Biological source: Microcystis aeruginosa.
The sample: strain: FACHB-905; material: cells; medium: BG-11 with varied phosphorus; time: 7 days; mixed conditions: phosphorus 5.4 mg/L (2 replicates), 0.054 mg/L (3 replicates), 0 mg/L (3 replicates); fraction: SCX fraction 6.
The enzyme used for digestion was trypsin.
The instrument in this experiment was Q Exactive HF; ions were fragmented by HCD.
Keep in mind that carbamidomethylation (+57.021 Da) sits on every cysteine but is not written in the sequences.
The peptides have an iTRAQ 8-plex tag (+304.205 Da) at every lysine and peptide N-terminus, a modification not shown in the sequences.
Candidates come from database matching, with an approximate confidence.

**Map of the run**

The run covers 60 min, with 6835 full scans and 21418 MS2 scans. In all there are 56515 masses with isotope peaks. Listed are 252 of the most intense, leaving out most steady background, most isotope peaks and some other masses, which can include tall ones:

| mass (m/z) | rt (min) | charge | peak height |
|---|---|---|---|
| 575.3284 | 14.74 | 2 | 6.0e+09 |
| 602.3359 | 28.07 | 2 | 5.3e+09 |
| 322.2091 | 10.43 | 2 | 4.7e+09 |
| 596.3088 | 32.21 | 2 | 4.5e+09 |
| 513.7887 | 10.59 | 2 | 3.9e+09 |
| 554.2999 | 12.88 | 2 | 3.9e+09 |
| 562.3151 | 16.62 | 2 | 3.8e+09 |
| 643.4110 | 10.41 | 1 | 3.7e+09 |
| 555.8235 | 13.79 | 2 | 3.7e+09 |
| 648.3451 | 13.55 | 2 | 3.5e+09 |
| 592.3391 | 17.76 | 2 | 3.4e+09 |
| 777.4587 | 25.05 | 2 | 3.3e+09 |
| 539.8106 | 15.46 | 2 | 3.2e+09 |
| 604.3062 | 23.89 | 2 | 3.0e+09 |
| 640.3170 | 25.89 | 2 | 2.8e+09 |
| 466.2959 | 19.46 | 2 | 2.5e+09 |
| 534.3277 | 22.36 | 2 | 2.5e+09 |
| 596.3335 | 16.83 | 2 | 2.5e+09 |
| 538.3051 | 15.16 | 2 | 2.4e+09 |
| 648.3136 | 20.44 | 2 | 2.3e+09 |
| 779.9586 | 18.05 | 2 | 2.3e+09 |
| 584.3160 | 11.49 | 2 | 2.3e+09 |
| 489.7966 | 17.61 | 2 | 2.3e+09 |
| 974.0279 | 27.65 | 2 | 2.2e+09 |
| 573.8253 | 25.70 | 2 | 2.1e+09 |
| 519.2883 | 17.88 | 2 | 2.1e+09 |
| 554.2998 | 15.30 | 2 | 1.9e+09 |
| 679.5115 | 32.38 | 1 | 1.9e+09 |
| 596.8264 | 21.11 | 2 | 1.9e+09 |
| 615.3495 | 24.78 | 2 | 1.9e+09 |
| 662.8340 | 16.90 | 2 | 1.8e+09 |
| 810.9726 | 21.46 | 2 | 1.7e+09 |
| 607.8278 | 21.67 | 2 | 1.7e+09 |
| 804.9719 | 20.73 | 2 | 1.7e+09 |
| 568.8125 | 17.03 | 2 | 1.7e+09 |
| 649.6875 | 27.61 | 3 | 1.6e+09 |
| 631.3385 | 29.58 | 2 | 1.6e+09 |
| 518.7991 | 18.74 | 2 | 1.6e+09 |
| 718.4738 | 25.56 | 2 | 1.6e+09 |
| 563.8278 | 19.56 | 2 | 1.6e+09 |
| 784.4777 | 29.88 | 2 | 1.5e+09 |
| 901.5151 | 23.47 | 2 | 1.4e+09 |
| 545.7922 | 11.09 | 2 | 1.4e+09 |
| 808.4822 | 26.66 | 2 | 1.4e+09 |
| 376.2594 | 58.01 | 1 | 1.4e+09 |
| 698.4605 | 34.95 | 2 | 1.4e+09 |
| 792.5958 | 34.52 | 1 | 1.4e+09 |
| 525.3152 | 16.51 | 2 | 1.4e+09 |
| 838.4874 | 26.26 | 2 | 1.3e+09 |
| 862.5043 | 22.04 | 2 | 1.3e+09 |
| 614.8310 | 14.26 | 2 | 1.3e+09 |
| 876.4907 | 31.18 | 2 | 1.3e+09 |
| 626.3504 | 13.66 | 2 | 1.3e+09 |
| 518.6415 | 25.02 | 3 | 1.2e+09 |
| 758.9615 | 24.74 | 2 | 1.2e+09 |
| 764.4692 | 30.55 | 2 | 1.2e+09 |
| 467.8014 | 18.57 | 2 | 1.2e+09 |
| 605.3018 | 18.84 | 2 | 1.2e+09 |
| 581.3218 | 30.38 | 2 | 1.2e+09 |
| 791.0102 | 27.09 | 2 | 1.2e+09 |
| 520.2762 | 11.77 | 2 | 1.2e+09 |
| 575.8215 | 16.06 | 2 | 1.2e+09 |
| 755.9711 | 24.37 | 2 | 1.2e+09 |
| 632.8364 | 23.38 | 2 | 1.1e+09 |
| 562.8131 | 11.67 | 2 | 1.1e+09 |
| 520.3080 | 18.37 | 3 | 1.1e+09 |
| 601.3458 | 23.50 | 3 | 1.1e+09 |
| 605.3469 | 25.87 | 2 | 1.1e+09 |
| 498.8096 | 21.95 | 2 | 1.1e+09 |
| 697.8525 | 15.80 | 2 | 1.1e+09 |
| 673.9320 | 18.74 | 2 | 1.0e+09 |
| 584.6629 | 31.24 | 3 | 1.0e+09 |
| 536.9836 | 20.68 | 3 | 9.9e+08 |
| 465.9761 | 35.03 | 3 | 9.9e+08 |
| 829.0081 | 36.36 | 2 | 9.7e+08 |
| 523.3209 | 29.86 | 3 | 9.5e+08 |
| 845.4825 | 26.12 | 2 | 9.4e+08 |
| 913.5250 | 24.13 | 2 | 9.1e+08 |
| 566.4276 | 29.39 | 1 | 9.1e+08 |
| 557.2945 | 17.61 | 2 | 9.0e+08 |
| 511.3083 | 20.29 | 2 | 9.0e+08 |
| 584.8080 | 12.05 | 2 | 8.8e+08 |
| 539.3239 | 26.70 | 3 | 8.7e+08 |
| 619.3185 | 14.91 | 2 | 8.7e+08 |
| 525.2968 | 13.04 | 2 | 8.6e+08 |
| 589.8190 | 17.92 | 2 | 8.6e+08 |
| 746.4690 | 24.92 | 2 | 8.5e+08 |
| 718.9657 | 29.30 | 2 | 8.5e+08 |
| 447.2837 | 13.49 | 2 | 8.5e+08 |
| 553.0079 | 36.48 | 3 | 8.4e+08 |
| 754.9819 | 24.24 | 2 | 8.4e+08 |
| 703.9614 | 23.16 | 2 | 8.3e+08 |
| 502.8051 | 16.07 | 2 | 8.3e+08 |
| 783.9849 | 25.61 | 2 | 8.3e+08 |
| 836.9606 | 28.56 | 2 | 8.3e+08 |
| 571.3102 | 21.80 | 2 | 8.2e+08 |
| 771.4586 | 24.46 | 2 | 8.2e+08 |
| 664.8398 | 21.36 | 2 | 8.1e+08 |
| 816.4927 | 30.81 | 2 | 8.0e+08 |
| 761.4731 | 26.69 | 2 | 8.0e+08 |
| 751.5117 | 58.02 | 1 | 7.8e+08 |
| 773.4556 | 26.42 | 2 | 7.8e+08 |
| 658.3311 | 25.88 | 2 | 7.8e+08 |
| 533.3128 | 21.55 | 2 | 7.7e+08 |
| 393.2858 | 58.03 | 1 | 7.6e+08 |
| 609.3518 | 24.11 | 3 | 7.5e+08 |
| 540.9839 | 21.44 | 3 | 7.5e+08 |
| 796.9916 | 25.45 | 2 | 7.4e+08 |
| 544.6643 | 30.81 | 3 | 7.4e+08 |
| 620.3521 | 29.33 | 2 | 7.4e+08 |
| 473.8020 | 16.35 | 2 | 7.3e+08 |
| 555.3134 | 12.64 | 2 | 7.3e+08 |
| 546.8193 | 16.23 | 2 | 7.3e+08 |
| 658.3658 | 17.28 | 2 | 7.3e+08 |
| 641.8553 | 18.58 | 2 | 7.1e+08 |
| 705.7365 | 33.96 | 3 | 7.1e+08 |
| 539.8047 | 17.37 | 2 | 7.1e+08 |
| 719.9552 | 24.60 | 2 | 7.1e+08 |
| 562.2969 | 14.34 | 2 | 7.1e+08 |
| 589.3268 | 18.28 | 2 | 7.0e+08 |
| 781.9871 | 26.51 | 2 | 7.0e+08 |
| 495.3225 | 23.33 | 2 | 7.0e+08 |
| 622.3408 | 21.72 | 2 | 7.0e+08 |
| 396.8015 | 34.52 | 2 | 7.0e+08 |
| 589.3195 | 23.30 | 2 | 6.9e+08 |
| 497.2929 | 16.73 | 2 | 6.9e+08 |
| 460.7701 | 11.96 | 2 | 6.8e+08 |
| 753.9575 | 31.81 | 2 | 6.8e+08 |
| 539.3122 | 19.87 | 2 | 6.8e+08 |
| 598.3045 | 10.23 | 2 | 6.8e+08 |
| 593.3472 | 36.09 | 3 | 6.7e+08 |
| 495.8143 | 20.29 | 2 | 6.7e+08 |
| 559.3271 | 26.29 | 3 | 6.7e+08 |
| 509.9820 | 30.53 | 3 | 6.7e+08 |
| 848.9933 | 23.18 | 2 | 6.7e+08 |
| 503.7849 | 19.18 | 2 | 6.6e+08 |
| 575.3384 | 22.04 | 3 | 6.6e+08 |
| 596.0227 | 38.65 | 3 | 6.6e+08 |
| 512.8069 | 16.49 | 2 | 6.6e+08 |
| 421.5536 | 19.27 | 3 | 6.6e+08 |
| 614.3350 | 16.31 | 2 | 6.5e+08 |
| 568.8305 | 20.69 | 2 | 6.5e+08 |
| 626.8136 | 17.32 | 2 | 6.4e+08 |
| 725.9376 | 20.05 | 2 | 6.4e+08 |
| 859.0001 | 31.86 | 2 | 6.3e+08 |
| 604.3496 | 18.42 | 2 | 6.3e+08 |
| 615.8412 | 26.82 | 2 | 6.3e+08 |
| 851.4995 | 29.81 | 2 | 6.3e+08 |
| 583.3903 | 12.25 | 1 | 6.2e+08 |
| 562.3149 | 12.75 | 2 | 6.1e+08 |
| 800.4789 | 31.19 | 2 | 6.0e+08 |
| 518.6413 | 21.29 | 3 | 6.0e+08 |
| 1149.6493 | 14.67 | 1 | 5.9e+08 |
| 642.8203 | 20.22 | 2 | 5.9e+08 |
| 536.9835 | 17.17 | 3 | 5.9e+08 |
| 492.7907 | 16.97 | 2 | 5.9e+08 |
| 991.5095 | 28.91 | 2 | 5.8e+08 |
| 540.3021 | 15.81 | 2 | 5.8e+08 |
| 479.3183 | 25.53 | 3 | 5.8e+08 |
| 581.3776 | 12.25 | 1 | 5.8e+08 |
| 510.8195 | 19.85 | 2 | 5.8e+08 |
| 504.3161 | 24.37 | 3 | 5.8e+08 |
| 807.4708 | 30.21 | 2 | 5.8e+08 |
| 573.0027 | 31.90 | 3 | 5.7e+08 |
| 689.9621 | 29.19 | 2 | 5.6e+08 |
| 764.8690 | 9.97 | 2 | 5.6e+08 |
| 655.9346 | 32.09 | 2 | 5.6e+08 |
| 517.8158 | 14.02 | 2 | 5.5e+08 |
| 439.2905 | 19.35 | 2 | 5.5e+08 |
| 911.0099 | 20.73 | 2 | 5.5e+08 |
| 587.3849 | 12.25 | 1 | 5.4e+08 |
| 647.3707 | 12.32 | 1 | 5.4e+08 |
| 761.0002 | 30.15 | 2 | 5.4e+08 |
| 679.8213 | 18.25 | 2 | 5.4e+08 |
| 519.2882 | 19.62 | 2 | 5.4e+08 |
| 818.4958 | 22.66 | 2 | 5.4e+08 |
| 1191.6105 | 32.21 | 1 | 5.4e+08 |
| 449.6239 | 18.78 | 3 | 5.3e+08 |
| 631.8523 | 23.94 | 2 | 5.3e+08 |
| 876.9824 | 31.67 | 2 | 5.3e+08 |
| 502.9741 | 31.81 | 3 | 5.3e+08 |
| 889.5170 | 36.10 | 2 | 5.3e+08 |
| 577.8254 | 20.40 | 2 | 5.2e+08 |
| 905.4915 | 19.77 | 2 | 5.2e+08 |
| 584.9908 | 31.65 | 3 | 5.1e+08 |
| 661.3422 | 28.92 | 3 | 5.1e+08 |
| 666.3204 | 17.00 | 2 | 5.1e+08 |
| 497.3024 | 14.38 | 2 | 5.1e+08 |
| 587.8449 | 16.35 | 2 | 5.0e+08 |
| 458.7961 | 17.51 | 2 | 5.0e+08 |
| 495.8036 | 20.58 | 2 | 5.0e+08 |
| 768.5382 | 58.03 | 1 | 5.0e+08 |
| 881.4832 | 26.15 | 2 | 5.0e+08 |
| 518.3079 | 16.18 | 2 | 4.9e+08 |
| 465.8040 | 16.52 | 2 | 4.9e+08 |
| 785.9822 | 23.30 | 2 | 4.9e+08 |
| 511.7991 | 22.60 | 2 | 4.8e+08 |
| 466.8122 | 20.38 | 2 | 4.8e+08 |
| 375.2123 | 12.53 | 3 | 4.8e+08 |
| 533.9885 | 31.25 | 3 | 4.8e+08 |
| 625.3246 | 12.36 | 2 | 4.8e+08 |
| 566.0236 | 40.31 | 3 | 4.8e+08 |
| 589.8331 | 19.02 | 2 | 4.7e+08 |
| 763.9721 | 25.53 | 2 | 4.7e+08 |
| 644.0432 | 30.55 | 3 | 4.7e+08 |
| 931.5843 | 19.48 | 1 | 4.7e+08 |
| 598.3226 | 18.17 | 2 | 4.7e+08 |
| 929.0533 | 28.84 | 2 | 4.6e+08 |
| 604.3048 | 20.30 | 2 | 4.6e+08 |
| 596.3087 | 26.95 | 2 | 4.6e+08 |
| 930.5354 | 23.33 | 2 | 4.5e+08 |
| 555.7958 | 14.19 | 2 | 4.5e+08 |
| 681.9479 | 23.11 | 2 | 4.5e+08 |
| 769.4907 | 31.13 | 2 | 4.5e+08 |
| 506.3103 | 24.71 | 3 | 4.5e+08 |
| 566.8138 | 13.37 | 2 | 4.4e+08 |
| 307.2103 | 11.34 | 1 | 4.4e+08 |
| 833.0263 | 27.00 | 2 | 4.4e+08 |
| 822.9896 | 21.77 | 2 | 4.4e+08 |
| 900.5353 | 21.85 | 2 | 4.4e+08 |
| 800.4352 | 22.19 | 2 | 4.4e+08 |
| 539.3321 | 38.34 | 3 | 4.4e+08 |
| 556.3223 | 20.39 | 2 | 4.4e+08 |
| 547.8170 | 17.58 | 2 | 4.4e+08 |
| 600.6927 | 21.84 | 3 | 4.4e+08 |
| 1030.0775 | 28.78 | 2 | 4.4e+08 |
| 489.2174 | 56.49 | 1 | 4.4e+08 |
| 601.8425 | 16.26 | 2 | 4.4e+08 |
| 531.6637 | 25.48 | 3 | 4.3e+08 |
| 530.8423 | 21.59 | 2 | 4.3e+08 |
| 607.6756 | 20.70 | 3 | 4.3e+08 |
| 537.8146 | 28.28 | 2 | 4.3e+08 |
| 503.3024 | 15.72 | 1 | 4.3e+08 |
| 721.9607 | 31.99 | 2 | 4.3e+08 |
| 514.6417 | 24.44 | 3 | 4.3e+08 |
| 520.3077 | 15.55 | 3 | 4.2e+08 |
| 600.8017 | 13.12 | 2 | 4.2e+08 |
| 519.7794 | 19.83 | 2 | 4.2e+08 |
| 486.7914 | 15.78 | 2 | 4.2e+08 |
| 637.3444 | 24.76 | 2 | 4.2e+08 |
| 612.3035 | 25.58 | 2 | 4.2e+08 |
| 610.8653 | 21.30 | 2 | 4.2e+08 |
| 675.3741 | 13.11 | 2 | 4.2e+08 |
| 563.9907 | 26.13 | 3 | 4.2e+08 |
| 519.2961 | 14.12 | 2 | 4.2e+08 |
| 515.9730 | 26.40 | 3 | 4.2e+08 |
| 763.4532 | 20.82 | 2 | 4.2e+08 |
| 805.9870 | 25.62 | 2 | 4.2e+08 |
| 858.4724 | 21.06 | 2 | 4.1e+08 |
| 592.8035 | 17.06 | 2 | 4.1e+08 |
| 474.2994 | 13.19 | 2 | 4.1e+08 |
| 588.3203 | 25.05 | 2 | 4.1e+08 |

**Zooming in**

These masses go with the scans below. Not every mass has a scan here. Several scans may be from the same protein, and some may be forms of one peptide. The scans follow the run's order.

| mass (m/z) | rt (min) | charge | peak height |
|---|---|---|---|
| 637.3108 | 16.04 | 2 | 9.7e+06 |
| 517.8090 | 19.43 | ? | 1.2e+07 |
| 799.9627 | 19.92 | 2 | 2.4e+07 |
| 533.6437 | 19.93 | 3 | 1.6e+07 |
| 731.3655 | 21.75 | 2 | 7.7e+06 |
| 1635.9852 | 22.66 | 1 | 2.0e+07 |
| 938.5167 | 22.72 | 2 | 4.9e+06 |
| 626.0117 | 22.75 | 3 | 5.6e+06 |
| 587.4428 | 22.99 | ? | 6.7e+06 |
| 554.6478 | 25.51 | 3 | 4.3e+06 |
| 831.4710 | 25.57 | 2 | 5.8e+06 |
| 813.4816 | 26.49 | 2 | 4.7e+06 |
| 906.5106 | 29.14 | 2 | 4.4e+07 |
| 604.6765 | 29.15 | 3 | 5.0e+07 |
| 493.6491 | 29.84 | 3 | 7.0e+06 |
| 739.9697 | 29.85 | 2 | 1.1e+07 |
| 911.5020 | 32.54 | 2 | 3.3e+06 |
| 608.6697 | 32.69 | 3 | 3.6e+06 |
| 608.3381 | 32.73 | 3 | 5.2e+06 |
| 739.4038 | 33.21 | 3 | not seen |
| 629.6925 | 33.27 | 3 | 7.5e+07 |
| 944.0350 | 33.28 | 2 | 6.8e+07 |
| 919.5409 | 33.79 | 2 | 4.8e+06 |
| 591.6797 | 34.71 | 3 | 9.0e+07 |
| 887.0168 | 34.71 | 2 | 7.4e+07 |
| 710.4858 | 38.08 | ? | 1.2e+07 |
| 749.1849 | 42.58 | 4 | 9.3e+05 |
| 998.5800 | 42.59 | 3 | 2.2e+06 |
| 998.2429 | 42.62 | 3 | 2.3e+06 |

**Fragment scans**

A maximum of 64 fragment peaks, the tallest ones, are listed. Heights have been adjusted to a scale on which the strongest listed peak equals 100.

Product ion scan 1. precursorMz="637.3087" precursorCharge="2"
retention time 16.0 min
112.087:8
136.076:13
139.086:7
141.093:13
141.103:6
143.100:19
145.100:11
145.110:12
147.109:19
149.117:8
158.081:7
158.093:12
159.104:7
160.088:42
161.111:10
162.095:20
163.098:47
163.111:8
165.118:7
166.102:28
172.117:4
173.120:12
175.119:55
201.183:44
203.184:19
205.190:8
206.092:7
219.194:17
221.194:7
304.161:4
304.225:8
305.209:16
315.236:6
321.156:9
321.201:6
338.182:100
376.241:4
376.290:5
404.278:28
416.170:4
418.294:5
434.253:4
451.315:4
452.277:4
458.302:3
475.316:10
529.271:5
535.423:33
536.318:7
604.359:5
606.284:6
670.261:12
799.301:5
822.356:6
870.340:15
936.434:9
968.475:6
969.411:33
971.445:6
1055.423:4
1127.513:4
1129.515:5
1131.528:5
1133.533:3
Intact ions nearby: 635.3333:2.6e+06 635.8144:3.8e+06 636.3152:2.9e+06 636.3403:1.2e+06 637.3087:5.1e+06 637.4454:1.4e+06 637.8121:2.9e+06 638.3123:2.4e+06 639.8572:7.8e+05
Fragment assignments: y1 +R at 175.119, y2 +Y at 338.182, y5 +GCD at 670.261, y6 +E at 799.301, y7 +A at 870.340, b1 +V at 404.278, b2 +A at 475.316, b3 +E at 604.359, b6 +GCD at 936.434, y1-17 at 158.093, y2-17 at 321.156, a1 at 376.290, imm R-17 at 112.087, imm Y at 136.076, whole tag at 305.209
Top candidate: VAEGCDYR (prob. 95%)
Protein: Ribosomal protein uS12 methylthiotransferase RimO (rimO, B0JJS5)

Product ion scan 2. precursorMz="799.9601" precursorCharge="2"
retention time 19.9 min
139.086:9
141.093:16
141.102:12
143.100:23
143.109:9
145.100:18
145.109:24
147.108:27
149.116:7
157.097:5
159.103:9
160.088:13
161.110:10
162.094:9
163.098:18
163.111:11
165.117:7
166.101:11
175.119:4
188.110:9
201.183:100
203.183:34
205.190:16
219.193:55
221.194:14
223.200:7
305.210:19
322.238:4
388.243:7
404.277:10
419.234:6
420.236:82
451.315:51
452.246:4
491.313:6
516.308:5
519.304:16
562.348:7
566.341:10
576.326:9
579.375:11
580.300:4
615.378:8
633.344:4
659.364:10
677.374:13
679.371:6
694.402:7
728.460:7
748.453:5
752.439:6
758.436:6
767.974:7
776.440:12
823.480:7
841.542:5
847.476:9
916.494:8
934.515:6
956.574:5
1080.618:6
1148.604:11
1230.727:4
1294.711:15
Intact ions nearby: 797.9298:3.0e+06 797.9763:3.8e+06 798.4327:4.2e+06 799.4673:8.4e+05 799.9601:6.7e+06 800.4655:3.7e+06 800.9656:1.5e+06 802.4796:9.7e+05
Fragment assignments: y1 +K at 451.315, y2 +D at 566.341, y4 +SV at 752.439, y5 +A at 823.480, y8 +GTV at 1080.618, b1 +D at 420.236, b2 +V at 519.304, b3 +G at 576.326, b4 +T at 677.374, b5 +V at 776.440, b6 +A at 847.476, b7 +S at 934.515, b9 +VD at 1148.604, b4-18 at 659.364, b5-18 at 758.436, b7-18 at 916.494, a2 at 491.313, whole tag at 305.210
Top candidate: DVGTVASVDK (prob. 99%)
Protein: Photosystem I reaction center subunit IV (psaE, B0JLH8)

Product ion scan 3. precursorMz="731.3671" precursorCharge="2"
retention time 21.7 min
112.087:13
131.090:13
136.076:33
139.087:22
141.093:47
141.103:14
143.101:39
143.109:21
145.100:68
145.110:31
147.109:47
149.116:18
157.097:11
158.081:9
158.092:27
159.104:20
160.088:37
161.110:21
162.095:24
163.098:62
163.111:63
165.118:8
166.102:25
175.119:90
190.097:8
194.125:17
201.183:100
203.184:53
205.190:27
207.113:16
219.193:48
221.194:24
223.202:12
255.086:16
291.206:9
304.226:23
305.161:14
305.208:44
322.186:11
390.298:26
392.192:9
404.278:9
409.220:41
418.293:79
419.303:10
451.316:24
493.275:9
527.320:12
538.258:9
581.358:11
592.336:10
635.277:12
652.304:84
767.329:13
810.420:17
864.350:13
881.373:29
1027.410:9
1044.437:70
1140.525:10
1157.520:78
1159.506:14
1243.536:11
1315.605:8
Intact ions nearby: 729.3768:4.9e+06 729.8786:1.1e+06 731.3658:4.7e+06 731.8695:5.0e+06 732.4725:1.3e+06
Fragment assignments: y1 +R at 175.119, y2 +F at 322.186, y3 +S at 409.220, y4 +Q[Deamidated] at 538.258, y5 +N at 652.304, y6 +D at 767.329, y7 +N at 881.373, y8 +Y at 1044.437, b1 +I at 418.293, b2 +Y at 581.358, b4 +ND at 810.420, b7 +NQ[Deamidated]S at 1140.525, y1-17 at 158.092, y2-17 at 305.161, y3-17 at 392.192, y5-17 at 635.277, y7-17 at 864.350, y8-17 at 1027.410, a1 at 390.298, imm R-17 at 112.087, imm Y at 136.076
Top candidate: IYNDNQ[Deamidated]SFR (prob. 98%)
Protein: Uncharacterized protein (MAE_31560, B0JLF4)

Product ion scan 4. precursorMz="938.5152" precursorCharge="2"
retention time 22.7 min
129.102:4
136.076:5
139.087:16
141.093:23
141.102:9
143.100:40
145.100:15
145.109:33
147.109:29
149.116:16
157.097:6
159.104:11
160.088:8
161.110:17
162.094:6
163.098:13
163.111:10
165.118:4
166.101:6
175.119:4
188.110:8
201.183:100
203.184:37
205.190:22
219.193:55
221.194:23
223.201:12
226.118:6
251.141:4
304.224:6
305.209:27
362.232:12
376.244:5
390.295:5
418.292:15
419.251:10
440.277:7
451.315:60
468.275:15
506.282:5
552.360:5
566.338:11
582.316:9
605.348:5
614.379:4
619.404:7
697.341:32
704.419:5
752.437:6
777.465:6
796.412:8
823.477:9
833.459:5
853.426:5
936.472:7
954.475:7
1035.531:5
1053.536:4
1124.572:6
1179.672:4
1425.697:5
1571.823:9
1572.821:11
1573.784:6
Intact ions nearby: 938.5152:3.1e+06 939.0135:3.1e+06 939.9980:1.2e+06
Against scan 2, the neutral mass is about 277.11 Da heavier. Shared peaks include scan 2's y1, y2, y4 and y5. Shifted by that mass: scan 2's b1 to 697.341 (b3 here), b2 to 796.412 (b4 here), b3 to 853.426 (b5 here), b4 to 954.475 (b6 here), b5 to 1053.536 (b7 here).
Fragment assignments: y1 +K at 451.315, y2 +D at 566.338, y4 +SV at 752.437, y5 +A at 823.477, y9 at 1179.672, b1 +Y at 468.275, b2 +N at 582.316, b3 +D at 697.341, b4 +V at 796.412, b5 +G at 853.426, b6 +T at 954.475, b7 +V at 1053.536, b8 +A at 1124.572, b11 +SVD at 1425.697, b6-18 at 936.472, b7-18 at 1035.531, a1 at 440.277, imm Y at 136.076, whole tag at 305.209
Top candidate: YNDVGTVASVDK (prob. 99%)
Protein: Photosystem I reaction center subunit IV (psaE, B0JLH8)

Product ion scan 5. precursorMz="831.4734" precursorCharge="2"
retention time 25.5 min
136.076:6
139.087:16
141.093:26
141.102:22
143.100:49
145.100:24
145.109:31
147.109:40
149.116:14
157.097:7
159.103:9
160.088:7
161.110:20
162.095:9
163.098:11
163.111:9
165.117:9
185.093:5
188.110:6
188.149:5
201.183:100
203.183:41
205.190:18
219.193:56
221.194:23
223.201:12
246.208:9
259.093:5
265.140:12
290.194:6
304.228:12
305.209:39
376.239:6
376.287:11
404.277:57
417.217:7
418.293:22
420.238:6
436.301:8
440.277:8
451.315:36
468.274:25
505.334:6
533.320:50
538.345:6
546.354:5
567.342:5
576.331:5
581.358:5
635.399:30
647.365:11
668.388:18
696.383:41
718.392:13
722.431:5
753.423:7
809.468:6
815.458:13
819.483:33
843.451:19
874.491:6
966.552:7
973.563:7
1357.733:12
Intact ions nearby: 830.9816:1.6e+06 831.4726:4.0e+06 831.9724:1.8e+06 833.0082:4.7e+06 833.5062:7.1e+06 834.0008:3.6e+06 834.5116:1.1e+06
Fragment assignments: y1 +K at 451.315, y2 +S at 538.345, y3 +P at 635.399, y4 +S at 722.431, y5 +P at 819.483, y6 +F at 966.552, b1 +V at 404.277, b2 +E at 533.320, b3 +Y at 696.383, b4 +F at 843.451, a1 at 376.287, a3 at 668.388, a4 at 815.458, imm Y at 136.076, whole tag at 305.209
Top candidate: VEYFPSPSK (prob. 99%)
Protein: Penicillin-binding protein (MAE_13560, B0JTZ0)

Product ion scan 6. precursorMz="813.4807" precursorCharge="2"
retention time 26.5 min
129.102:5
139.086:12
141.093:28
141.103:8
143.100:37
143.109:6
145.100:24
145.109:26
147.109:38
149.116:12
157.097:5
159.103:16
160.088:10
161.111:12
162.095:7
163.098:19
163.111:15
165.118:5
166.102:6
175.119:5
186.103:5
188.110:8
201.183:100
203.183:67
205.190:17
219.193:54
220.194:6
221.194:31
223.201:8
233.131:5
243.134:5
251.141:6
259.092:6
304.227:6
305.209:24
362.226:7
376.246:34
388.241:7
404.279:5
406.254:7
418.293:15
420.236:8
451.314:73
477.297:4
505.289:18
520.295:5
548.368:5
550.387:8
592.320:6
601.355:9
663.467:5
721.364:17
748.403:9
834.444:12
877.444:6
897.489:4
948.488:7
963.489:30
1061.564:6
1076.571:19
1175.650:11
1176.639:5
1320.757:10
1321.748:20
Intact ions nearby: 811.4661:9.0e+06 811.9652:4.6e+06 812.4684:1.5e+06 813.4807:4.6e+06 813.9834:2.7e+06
Fragment assignments: y1 +K at 451.314, y2 +V at 550.387, y3 +L at 663.467, b1 +A at 376.246, b2 +E at 505.289, b3 +S at 592.320, b4 +E at 721.364, b5 +L at 834.444, b6 +E at 963.489, b7 +L at 1076.571, b8 +V at 1175.650, y4-17^2 at 388.241, a2 at 477.297, whole tag at 305.209
Top candidate: AESELELVK (prob. 99%)
Protein: Photosystem I reaction center subunit IV (psaE, B0JLH8)

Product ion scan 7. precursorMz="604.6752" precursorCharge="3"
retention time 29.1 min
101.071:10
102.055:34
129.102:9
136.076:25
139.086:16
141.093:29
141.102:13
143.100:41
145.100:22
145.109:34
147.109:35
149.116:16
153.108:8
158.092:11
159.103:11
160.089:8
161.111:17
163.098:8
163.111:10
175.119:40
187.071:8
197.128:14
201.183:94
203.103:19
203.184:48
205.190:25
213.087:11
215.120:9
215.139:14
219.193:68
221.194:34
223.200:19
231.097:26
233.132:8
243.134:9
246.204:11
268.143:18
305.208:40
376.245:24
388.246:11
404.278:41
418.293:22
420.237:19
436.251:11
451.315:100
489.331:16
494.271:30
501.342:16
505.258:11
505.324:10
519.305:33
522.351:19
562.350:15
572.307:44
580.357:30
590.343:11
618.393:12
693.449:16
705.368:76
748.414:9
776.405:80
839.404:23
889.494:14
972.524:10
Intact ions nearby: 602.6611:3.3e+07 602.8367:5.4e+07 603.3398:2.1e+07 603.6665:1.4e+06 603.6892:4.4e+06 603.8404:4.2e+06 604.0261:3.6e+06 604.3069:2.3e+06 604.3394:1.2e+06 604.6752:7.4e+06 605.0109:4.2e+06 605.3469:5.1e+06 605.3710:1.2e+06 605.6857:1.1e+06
Fragment assignments: y1 +K at 451.315, y2 +E at 580.357, y3 +L at 693.449, b1 +V at 404.278, b2 +D at 519.305, b3 +A at 590.343, b4 +D at 705.368, b5 +A at 776.405, b6 +I at 889.494, b7-18 at 972.524, a3 at 562.350, a5 at 748.414, imm E at 102.055, whole tag at 305.208
Top candidate: VDADAITELEK (prob. 99%)
Protein: Phosphomethylpyrimidine synthase (thiC, B0JSK4)

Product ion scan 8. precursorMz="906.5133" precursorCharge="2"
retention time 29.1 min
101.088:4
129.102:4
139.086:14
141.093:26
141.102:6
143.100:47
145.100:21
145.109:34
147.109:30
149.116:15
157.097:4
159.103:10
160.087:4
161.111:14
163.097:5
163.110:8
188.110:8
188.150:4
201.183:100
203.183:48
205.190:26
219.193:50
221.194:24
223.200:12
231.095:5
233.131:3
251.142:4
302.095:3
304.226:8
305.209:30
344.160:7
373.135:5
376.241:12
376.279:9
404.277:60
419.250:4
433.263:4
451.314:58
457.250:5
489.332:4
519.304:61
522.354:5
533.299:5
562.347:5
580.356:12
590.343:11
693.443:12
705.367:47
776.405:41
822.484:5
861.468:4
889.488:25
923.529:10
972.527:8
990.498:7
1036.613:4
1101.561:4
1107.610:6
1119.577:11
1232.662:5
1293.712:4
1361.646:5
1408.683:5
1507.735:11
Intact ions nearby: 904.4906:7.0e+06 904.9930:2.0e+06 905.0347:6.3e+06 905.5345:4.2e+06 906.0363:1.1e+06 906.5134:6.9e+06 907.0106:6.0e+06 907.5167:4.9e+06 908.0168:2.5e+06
The same neutral mass as scan 7, at another charge and at about the same time. Shared peaks include that scan's b2, b3, b4, b5, b6, y1, y2 and y3.
Fragment assignments: y1 +K at 451.314, y2 +E at 580.356, y3 +L at 693.443, y4 +E at 822.484, y5 +T at 923.529, y6 +I at 1036.613, y9 +ADA at 1293.712, b1 +V at 404.277, b2 +D at 519.304, b3 +A at 590.343, b4 +D at 705.367, b5 +A at 776.405, b6 +I at 889.488, b8 +TE at 1119.577, b9 +L at 1232.662, b7-18 at 972.527, b8-18 at 1101.561, a1 at 376.279, a3 at 562.347, int(DAD) at 302.095, int(DADA) at 373.135, whole tag at 305.209
Top candidate: VDADAITELEK (prob. 99%)
Protein: Phosphomethylpyrimidine synthase (thiC, B0JSK4)

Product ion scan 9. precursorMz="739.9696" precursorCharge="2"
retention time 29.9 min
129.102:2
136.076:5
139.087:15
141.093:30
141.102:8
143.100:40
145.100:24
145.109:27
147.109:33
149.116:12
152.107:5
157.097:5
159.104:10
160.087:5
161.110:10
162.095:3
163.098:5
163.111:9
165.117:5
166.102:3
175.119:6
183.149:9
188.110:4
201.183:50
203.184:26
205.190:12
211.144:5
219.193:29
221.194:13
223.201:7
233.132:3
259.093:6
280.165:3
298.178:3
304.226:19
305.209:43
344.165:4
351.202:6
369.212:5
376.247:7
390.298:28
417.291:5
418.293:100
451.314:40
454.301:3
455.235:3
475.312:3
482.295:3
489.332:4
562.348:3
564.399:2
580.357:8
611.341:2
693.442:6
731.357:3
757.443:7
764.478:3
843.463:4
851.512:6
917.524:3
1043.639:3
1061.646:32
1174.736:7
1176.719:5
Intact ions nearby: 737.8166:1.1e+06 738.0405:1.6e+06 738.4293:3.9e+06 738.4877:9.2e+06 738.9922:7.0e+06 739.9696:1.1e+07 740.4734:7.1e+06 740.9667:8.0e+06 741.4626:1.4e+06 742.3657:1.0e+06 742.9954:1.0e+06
Fragment assignments: y1 +K at 451.314, y2 +E at 580.357, y3 +L at 693.442, y4 +A at 764.478, y5 +S at 851.512, y7 +PL at 1061.646, b1 +I at 418.293, y2-18 at 562.348, y7-18 at 1043.639, a1 at 390.298, int(PLSA) at 369.212, int(PLSAL) at 482.295, whole tag at 305.209
Top candidate: IPLSALEK (prob. 90%)
Protein: Uncharacterized protein (MAE_31560, B0JLF4)

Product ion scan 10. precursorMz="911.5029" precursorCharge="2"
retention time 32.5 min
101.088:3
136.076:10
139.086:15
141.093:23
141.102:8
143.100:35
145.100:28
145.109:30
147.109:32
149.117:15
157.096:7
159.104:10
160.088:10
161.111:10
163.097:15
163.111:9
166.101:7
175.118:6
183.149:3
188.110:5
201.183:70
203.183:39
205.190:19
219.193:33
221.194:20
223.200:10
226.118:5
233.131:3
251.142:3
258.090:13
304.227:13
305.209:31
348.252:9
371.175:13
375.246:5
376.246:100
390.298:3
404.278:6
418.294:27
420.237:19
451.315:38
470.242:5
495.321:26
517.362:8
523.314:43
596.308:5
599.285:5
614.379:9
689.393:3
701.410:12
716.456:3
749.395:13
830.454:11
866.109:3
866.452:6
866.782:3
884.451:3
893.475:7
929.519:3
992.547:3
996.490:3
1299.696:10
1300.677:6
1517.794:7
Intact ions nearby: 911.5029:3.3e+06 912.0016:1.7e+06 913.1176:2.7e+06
Fragment assignments: y1 +K at 451.315, y2 +Y at 614.379, y3 +S at 701.410, y4 +E at 830.454, y5 +V at 929.519, y8 +PCL at 1299.696, b1 +A at 376.246, b2 +F at 523.314, b5 +PCL at 893.475, b6 +V at 992.547, a1 at 348.252, a2 at 495.321, int(PCL) at 371.175, int(PCLV) at 470.242, int(PCLVE) at 599.285, imm Y at 136.076, whole tag at 305.209
Top candidate: AFPCLVESYK (prob. 99%)
Protein: Uncharacterized protein (MAE_31560, B0JLF4)

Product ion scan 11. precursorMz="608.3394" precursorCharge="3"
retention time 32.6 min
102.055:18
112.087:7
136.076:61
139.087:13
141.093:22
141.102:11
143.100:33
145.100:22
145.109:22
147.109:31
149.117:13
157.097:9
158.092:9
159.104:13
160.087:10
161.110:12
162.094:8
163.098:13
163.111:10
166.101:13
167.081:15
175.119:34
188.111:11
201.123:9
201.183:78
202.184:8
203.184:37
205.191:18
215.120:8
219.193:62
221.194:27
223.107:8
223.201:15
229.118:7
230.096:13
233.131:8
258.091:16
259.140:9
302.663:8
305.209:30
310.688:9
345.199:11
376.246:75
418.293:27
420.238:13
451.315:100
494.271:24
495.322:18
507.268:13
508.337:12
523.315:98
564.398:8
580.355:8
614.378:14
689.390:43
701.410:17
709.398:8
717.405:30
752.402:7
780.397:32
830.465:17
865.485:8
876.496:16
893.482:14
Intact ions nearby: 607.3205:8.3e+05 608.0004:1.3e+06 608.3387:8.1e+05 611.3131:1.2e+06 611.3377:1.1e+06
Fragment assignments: y1 +K at 451.315, y2 +Y at 614.378, y3 +S at 701.410, b1 +A at 376.246, b2 +F at 523.315, b4 +PC at 780.397, b5 +L at 893.482, a2 at 495.322, a4 at 752.402, a5 at 865.485, imm E at 102.055, imm Y at 136.076, whole tag at 305.209
Top candidate: AFPCLVESYK with an M+1 precursor (prob. 99%)
Protein: Uncharacterized protein (MAE_31560, B0JLF4)

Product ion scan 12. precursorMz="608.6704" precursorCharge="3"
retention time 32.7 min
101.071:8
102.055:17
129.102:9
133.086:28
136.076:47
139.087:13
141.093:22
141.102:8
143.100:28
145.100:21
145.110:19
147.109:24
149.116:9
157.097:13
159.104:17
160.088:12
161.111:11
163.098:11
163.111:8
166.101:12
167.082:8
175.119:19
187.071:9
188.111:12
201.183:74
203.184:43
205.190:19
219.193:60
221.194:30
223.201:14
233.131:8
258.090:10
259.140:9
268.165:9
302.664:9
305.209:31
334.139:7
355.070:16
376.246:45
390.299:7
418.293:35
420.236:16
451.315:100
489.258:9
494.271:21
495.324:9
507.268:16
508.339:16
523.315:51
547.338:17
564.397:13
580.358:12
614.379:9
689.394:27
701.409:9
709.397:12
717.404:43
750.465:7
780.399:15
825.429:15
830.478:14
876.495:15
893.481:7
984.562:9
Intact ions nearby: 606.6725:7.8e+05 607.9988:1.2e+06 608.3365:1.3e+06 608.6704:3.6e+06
Fragment assignments: y1 +K at 451.315, y2 +Y at 614.379, y3 +S at 701.409, b1 +A at 376.246, b2 +F at 523.315, b4 +PC at 780.399, b5 +L at 893.481, a2 at 495.324, imm E at 102.055, imm Y at 136.076, whole tag at 305.209
Top candidate: AFPCLVESYK with an M+2 precursor (prob. 99%)
Protein: Uncharacterized protein (MAE_31560, B0JLF4)

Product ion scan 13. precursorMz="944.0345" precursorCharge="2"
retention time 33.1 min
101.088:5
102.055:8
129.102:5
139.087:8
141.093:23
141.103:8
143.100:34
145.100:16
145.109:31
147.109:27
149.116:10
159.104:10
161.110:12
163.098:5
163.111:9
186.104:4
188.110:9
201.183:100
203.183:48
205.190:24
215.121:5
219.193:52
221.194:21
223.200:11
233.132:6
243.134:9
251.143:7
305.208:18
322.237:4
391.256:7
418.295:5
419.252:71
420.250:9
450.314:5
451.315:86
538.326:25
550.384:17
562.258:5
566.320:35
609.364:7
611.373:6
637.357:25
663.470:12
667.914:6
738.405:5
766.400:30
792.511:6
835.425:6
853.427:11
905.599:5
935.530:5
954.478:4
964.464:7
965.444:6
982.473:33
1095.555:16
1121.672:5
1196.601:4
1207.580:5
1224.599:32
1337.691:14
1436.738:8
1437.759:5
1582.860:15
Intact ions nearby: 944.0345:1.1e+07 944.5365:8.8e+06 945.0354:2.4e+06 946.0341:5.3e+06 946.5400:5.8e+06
Compared with scan 6, this peptide measures about 261.11 Da heavier. Shared peaks include that scan's y1, y2 and y3. Shifted by that mass: scan 6's b1 to 637.357 (b3 here), b2 to 766.400 (b4 here), b3 to 853.427 (b5 here), b4 to 982.473 (b6 here), b5 to 1095.555 (b7 here).
Fragment assignments: y1 +K at 451.315, y2 +V at 550.384, y3 +L at 663.470, y4 +E at 792.511, y5 +L at 905.599, y7 +SE at 1121.672, b1 +N at 419.252, b2 +F at 566.320, b3 +A at 637.357, b4 +E at 766.400, b5 +S at 853.427, b6 +E at 982.473, b7 +L at 1095.555, b8 +E at 1224.599, b9 +L at 1337.691, b10 +V at 1436.738, b5-18 at 835.425, b6-18 at 964.464, b6-17 at 965.444, b8-17 at 1207.580, a1 at 391.256, a2 at 538.326, a3 at 609.364, a4 at 738.405, a6 at 954.478, a8 at 1196.601, precursor-17^2 at 935.530, int(EL) at 243.134, imm E at 102.055, whole tag at 305.208
Top candidate: NFAESELELVK (prob. 99%)
Protein: Photosystem I reaction center subunit IV (psaE, B0JLH8)

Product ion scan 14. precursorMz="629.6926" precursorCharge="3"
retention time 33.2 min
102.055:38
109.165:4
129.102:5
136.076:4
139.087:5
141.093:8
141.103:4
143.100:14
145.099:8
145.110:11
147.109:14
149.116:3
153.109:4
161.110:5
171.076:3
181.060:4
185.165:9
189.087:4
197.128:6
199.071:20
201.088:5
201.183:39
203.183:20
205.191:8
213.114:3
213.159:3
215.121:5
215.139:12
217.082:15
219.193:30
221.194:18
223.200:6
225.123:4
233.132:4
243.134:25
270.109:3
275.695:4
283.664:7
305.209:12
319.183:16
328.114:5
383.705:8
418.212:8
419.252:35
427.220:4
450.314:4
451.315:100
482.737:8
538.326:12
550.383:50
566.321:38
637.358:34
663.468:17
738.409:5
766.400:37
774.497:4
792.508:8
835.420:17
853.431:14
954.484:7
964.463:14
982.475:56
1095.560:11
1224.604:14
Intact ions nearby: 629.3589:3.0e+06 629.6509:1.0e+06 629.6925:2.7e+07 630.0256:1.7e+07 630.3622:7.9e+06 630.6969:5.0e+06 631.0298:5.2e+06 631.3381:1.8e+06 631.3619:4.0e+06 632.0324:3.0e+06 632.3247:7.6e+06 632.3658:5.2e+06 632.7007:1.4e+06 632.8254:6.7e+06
Same neutral mass as scan 13, in a different charge state and at about the same time. The peaks in common include scan 13's b5, b6, b7, b8, y1, y2, y3 and y4.
Fragment assignments: y1 +K at 451.315, y2 +V at 550.383, y2^2 at 275.695, y3 +L at 663.468, y4 +E at 792.508, b1 +N at 419.252, b2 +F at 566.321, b3 +A at 637.358, b4 +E at 766.400, b5 +S at 853.431, b6 +E at 982.475, b7 +L at 1095.560, b8 +E at 1224.604, y4-18 at 774.497, b5-18 at 835.420, b6-18 at 964.463, a2 at 538.326, a4 at 738.409, a6 at 954.484, int(LV-28) at 185.165, int(ES-28) at 189.087, int(ES-18) at 199.071, int(AE) at 201.088, int(LV) at 213.159, int(EL-28) at 215.139, int(ES) at 217.082, int(EL-18) at 225.123, int(EL) at 243.134, imm E at 102.055, whole tag at 305.209
Top candidate: NFAESELELVK (prob. 99%)
Protein: Photosystem I reaction center subunit IV (psaE, B0JLH8)

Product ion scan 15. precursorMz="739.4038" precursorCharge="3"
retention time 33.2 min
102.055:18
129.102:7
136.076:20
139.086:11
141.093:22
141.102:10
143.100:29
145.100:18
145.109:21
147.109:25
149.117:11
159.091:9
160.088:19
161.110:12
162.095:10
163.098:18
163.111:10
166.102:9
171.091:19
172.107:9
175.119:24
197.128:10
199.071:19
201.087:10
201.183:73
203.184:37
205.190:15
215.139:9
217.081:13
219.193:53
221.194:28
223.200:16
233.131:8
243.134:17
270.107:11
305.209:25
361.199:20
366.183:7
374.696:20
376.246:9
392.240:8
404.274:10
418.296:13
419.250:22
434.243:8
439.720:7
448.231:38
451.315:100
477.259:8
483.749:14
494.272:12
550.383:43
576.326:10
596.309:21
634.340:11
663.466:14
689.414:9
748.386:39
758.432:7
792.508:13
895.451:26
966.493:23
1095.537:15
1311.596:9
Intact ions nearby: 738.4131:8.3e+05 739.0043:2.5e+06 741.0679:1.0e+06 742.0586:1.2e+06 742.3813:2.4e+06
Relative to scan 14, this peptide measures about 329.13 Da heavier. Shared peaks include that scan's b1, y1, y2, y3 and y4. Moved by the same mass: scan 14's b2 to 895.451 (b5 here), b3 to 966.493 (b6 here), b4 to 1095.537 (b7 here), b6 to 1311.596 (b9 here).
Fragment assignments: y1 +K at 451.315, y2 +V at 550.383, y3 +L at 663.466, y4 +E at 792.508, b1 +N at 419.250, b3 +TN at 634.340, b4 +N at 748.386, b5 +F at 895.451, b6 +A at 966.493, b7 +E at 1095.537, b9 +SE at 1311.596, imm E at 102.055, whole tag at 305.209
Top candidate: NTNNFAESELELVK (prob. 99%)
Protein: Photosystem I reaction center subunit IV (psaE, B0JLH8)

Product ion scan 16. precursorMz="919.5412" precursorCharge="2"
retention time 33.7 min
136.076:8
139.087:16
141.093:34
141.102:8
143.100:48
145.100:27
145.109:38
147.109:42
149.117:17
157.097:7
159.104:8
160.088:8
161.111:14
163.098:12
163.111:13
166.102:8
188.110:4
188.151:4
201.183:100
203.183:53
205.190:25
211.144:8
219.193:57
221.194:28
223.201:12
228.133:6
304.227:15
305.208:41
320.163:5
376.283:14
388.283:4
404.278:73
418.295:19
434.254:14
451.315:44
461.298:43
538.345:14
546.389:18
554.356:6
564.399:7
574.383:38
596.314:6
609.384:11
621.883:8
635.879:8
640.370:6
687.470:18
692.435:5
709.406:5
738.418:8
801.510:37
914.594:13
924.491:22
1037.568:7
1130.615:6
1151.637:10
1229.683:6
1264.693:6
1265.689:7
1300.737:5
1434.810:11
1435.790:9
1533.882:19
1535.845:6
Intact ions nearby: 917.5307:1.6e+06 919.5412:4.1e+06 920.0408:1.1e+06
Fragment assignments: y1 +K at 451.315, y2 +S at 538.345, y3 +A at 609.384, y4 +E at 738.418, y6 +GE at 924.491, y7 +I at 1037.568, y9 +LN at 1264.693, y11 +GL at 1434.810, b1 +V at 404.278, b2 +G at 461.298, b3 +L at 574.383, b4 +L at 687.470, b5 +N at 801.510, b6 +I at 914.594, b9 +GEE at 1229.683, b10 +A at 1300.737, a1 at 376.283, a3 at 546.389, whole tag at 305.208, y9 isotope at 1265.689
Top candidate: VGLLNIGEEASK (prob. 99%)
Protein: Phosphate acyltransferase (plsX, B0JXE3)

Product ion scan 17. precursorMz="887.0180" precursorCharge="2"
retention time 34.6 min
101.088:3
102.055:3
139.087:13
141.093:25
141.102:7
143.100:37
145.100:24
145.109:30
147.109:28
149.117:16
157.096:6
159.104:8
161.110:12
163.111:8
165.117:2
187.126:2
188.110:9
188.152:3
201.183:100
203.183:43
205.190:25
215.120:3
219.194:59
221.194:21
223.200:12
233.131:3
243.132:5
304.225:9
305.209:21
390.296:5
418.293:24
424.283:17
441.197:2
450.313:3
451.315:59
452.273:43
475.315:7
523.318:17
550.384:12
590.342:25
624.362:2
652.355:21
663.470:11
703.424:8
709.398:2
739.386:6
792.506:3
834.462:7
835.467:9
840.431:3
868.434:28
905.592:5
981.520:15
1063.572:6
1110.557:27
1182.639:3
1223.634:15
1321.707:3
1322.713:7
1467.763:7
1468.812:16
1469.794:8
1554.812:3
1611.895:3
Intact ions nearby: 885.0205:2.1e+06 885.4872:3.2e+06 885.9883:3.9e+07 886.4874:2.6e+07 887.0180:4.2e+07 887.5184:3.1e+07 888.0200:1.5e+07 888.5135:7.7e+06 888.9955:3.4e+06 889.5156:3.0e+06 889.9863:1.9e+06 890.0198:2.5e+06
Against scan 13, the neutral mass is about 114.03 Da lighter. Shared peaks include scan 13's y1, y2, y3, y4 and y5. Shifted by that mass: that scan's b3 to 523.318 (b2 here), b4 to 652.355 (b3 here), b5 to 739.386 (b4 here), b6 to 868.434 (b5 here), b7 to 981.520 (b6 here).
Fragment assignments: y1 +K at 451.315, y2 +V at 550.384, y3 +L at 663.470, y4 +E at 792.506, y5 +L at 905.592, b1 +F at 452.273, b2 +A at 523.318, b3 +E at 652.355, b4 +S at 739.386, b5 +E at 868.434, b6 +L at 981.520, b7 +E at 1110.557, b8 +L at 1223.634, b9 +V at 1322.713, a1 at 424.283, a3 at 624.362, a5 at 840.431, imm E at 102.055, whole tag at 305.209
Top candidate: FAESELELVK (prob. 99%)
Protein: Photosystem I reaction center subunit IV (psaE, B0JLH8)

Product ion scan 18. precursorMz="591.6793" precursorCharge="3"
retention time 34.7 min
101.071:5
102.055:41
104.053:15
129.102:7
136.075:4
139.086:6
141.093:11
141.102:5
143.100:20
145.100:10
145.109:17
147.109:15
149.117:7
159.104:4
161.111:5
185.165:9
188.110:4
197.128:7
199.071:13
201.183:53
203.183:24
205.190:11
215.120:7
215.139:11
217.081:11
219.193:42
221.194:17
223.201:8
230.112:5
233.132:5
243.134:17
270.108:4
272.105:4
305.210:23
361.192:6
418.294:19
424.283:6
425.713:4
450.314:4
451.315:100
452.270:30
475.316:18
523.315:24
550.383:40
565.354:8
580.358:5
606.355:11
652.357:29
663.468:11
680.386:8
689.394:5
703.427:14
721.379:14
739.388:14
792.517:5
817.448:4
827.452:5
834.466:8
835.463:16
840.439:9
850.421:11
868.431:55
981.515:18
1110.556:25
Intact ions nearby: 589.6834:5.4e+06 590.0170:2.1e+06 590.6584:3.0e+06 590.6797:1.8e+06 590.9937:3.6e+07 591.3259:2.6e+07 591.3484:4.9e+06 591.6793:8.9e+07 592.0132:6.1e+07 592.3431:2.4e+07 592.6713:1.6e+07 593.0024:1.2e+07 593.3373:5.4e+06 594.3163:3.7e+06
Same neutral mass as scan 17, at another charge and at about the same time. Recurring here: that scan's b3, b4, b5, b6, b7, y1, y2 and y3.
Fragment assignments: y1 +K at 451.315, y2 +V at 550.383, y3 +L at 663.468, b2 +FA at 523.315, b3 +E at 652.357, b4 +S at 739.388, b5 +E at 868.431, b6 +L at 981.515, b7 +E at 1110.556, b4-18 at 721.379, b5-18 at 850.421, a1 at 424.283, a5 at 840.439, imm E at 102.055, whole tag at 305.210
Top candidate: FAESELELVK (prob. 99%)
Protein: Photosystem I reaction center subunit IV (psaE, B0JLH8)

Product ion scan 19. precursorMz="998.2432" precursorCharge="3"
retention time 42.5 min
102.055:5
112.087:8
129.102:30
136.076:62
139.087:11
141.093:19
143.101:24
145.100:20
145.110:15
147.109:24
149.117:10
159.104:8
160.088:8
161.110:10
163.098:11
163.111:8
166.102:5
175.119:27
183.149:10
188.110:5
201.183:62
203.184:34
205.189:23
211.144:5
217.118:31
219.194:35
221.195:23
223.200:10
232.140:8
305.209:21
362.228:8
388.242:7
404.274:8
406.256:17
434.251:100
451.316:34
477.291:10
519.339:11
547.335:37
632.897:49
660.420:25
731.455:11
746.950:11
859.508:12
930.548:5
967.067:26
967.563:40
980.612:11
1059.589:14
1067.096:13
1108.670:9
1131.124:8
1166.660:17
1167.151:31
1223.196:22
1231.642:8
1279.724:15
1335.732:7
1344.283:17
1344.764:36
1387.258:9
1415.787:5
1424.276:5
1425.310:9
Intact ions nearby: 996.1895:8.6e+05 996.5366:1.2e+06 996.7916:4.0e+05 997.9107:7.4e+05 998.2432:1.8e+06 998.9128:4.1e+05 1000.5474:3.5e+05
Fragment assignments: y1 +R at 175.119, y2 +G at 232.140, y9 at 980.612, y10 +Q at 1108.670, y11^2 +R at 632.897, y13^2 +ID at 746.950, y17^2 at 967.067, y19^2 +AE at 1067.096, y20^2 +Q at 1131.124, y21^2 +A at 1166.660, y22^2 +L at 1223.196, y23^2 +I at 1279.724, b1 +E at 434.251, b2 +I at 547.335, b3 +L at 660.420, b4 +A at 731.455, b5 +Q at 859.508, b6 +A at 930.548, b7 +E at 1059.589, a1 at 406.256, a2 at 519.339, imm E at 102.055, imm R-17 at 112.087, whole tag at 305.209, y17^2 isotope at 967.563
Top candidate: EILAQAEPITEIDRQPVNILLVGR with an M+1 precursor (prob. 99%)
Protein: G domain-containing protein (MAE_12600, B0JT38)

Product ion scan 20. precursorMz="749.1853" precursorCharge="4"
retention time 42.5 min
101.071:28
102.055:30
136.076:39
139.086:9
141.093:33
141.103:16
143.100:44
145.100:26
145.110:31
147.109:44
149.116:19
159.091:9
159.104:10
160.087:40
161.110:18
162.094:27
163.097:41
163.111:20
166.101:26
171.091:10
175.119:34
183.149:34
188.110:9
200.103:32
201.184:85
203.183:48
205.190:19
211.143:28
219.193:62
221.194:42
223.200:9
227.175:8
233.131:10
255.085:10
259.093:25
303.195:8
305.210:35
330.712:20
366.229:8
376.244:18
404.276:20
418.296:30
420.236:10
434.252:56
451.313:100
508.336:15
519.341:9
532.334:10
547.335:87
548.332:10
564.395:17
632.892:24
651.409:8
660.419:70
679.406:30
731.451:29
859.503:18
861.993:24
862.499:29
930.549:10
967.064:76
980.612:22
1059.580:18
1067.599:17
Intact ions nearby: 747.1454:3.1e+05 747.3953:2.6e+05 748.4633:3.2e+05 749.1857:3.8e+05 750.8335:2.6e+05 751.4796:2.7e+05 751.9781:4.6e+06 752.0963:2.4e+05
Fragment assignments: y1 +R at 175.119, y9 at 980.612, y11^2 +RQ at 632.892, y15^2 at 861.993, y17^2 +PI at 967.064, b1 +E at 434.252, b2 +I at 547.335, b3 +L at 660.419, b4 +A at 731.451, b5 +Q at 859.503, b6 +A at 930.549, b7 +E at 1059.580, a2 at 519.341, imm Q at 101.071, imm E at 102.055, whole tag at 305.210, y15^2 isotope at 862.499
Top candidate: EILAQAEPITEIDRQPVNILLVGR with an M+2 precursor (prob. 90%)
Protein: G domain-containing protein (MAE_12600, B0JT38)

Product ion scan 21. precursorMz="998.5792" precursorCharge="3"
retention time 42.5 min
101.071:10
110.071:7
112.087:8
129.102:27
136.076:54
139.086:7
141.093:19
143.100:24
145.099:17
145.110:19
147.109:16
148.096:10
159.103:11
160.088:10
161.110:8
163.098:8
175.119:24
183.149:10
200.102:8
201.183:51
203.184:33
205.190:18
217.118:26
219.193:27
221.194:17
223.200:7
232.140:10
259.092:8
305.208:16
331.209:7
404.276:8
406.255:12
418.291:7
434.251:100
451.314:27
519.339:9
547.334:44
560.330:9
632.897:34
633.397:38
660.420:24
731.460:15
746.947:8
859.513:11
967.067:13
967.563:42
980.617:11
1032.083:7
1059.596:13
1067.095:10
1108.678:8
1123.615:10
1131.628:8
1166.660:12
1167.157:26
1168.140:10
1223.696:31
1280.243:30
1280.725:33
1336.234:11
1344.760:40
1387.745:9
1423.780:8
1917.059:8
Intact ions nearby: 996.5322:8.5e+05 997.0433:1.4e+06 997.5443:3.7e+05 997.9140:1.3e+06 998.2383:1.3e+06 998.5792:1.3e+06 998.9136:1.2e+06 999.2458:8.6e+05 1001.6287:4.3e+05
Fragment assignments: y1 +R at 175.119, y2 +G at 232.140, y3 +V at 331.209, y9 at 980.617, y10 +Q at 1108.678, y11^2 +R at 632.897, y13^2 +ID at 746.947, y17^2 at 967.067, y19^2 +AE at 1067.095, y21^2 +AQ at 1166.660, b1 +E at 434.251, b2 +I at 547.334, b3 +L at 660.420, b4 +A at 731.460, b5 +Q at 859.513, b7 +AE at 1059.596, a1 at 406.255, a2 at 519.339, imm Q at 101.071, imm R-17 at 112.087, y11^2 isotope at 633.397, y17^2 isotope at 967.563, y21^2 isotope at 1167.157
Top candidate: EILAQAEPITEIDRQPVNILLVGR with an M+2 precursor (prob. 99%)
Protein: G domain-containing protein (MAE_12600, B0JT38)

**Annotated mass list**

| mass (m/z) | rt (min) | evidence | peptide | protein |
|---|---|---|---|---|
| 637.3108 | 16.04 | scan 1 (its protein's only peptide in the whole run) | VAEGCDYR | rimO (rests on one peptide) |
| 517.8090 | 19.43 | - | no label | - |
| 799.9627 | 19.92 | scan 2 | DVGTVASVDK | psaE |
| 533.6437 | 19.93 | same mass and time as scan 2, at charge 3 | DVGTVASVDK | psaE |
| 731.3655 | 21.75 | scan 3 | IYNDNQ[Deamidated]SFR | Uncharacterized protein (B0JLF4) |
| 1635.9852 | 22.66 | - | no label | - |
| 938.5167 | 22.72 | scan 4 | YNDVGTVASVDK | psaE |
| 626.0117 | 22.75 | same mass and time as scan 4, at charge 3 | YNDVGTVASVDK | psaE |
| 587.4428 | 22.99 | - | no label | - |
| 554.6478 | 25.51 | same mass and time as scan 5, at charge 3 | VEYFPSPSK | Penicillin-binding protein (B0JTZ0) |
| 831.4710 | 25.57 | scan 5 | VEYFPSPSK | Penicillin-binding protein (B0JTZ0) |
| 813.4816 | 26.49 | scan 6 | AESELELVK | psaE |
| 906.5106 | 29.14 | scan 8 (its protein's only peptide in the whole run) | VDADAITELEK | thiC (rests on one peptide) |
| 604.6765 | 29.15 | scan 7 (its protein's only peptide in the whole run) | VDADAITELEK | thiC (rests on one peptide) |
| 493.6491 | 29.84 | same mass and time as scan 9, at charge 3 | IPLSALEK | Uncharacterized protein (B0JLF4) |
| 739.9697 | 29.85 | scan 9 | IPLSALEK | Uncharacterized protein (B0JLF4) |
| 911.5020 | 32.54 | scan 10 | AFPCLVESYK | Uncharacterized protein (B0JLF4) |
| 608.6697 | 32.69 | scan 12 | AFPCLVESYK with an M+2 precursor | Uncharacterized protein (B0JLF4) |
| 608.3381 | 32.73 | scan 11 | AFPCLVESYK with an M+1 precursor | Uncharacterized protein (B0JLF4) |
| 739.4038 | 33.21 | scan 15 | NTNNFAESELELVK | psaE |
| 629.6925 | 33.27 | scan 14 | NFAESELELVK | psaE |
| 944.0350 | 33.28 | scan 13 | NFAESELELVK | psaE |
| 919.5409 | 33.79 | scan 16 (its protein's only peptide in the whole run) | VGLLNIGEEASK | plsX (rests on one peptide) |
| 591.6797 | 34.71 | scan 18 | FAESELELVK | psaE |
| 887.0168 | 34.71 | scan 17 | FAESELELVK | psaE |
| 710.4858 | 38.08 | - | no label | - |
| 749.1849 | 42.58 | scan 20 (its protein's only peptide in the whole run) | EILAQAEPITEIDRQPVNILLVGR with an M+2 precursor | G domain-containing protein (B0JT38) (rests on one peptide) |
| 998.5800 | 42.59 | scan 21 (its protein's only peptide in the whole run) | EILAQAEPITEIDRQPVNILLVGR with an M+2 precursor | G domain-containing protein (B0JT38) (rests on one peptide) |
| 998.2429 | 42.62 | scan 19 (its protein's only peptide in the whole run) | EILAQAEPITEIDRQPVNILLVGR with an M+1 precursor | G domain-containing protein (B0JT38) (rests on one peptide) |

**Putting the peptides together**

- Scans 2, 4, 6, 13, 14, 15, 17 and 18: 6 peptides of Photosystem I reaction center subunit IV (psaE, B0JLH8). These scans cover residues 20-31 and 58-71 of its 77 residues.
- Scans 3, 9, 10, 11 and 12: 3 peptides of Uncharacterized protein (MAE_31560, B0JLF4). These scans cover residues 108-117 and 124-140 of its 259 residues.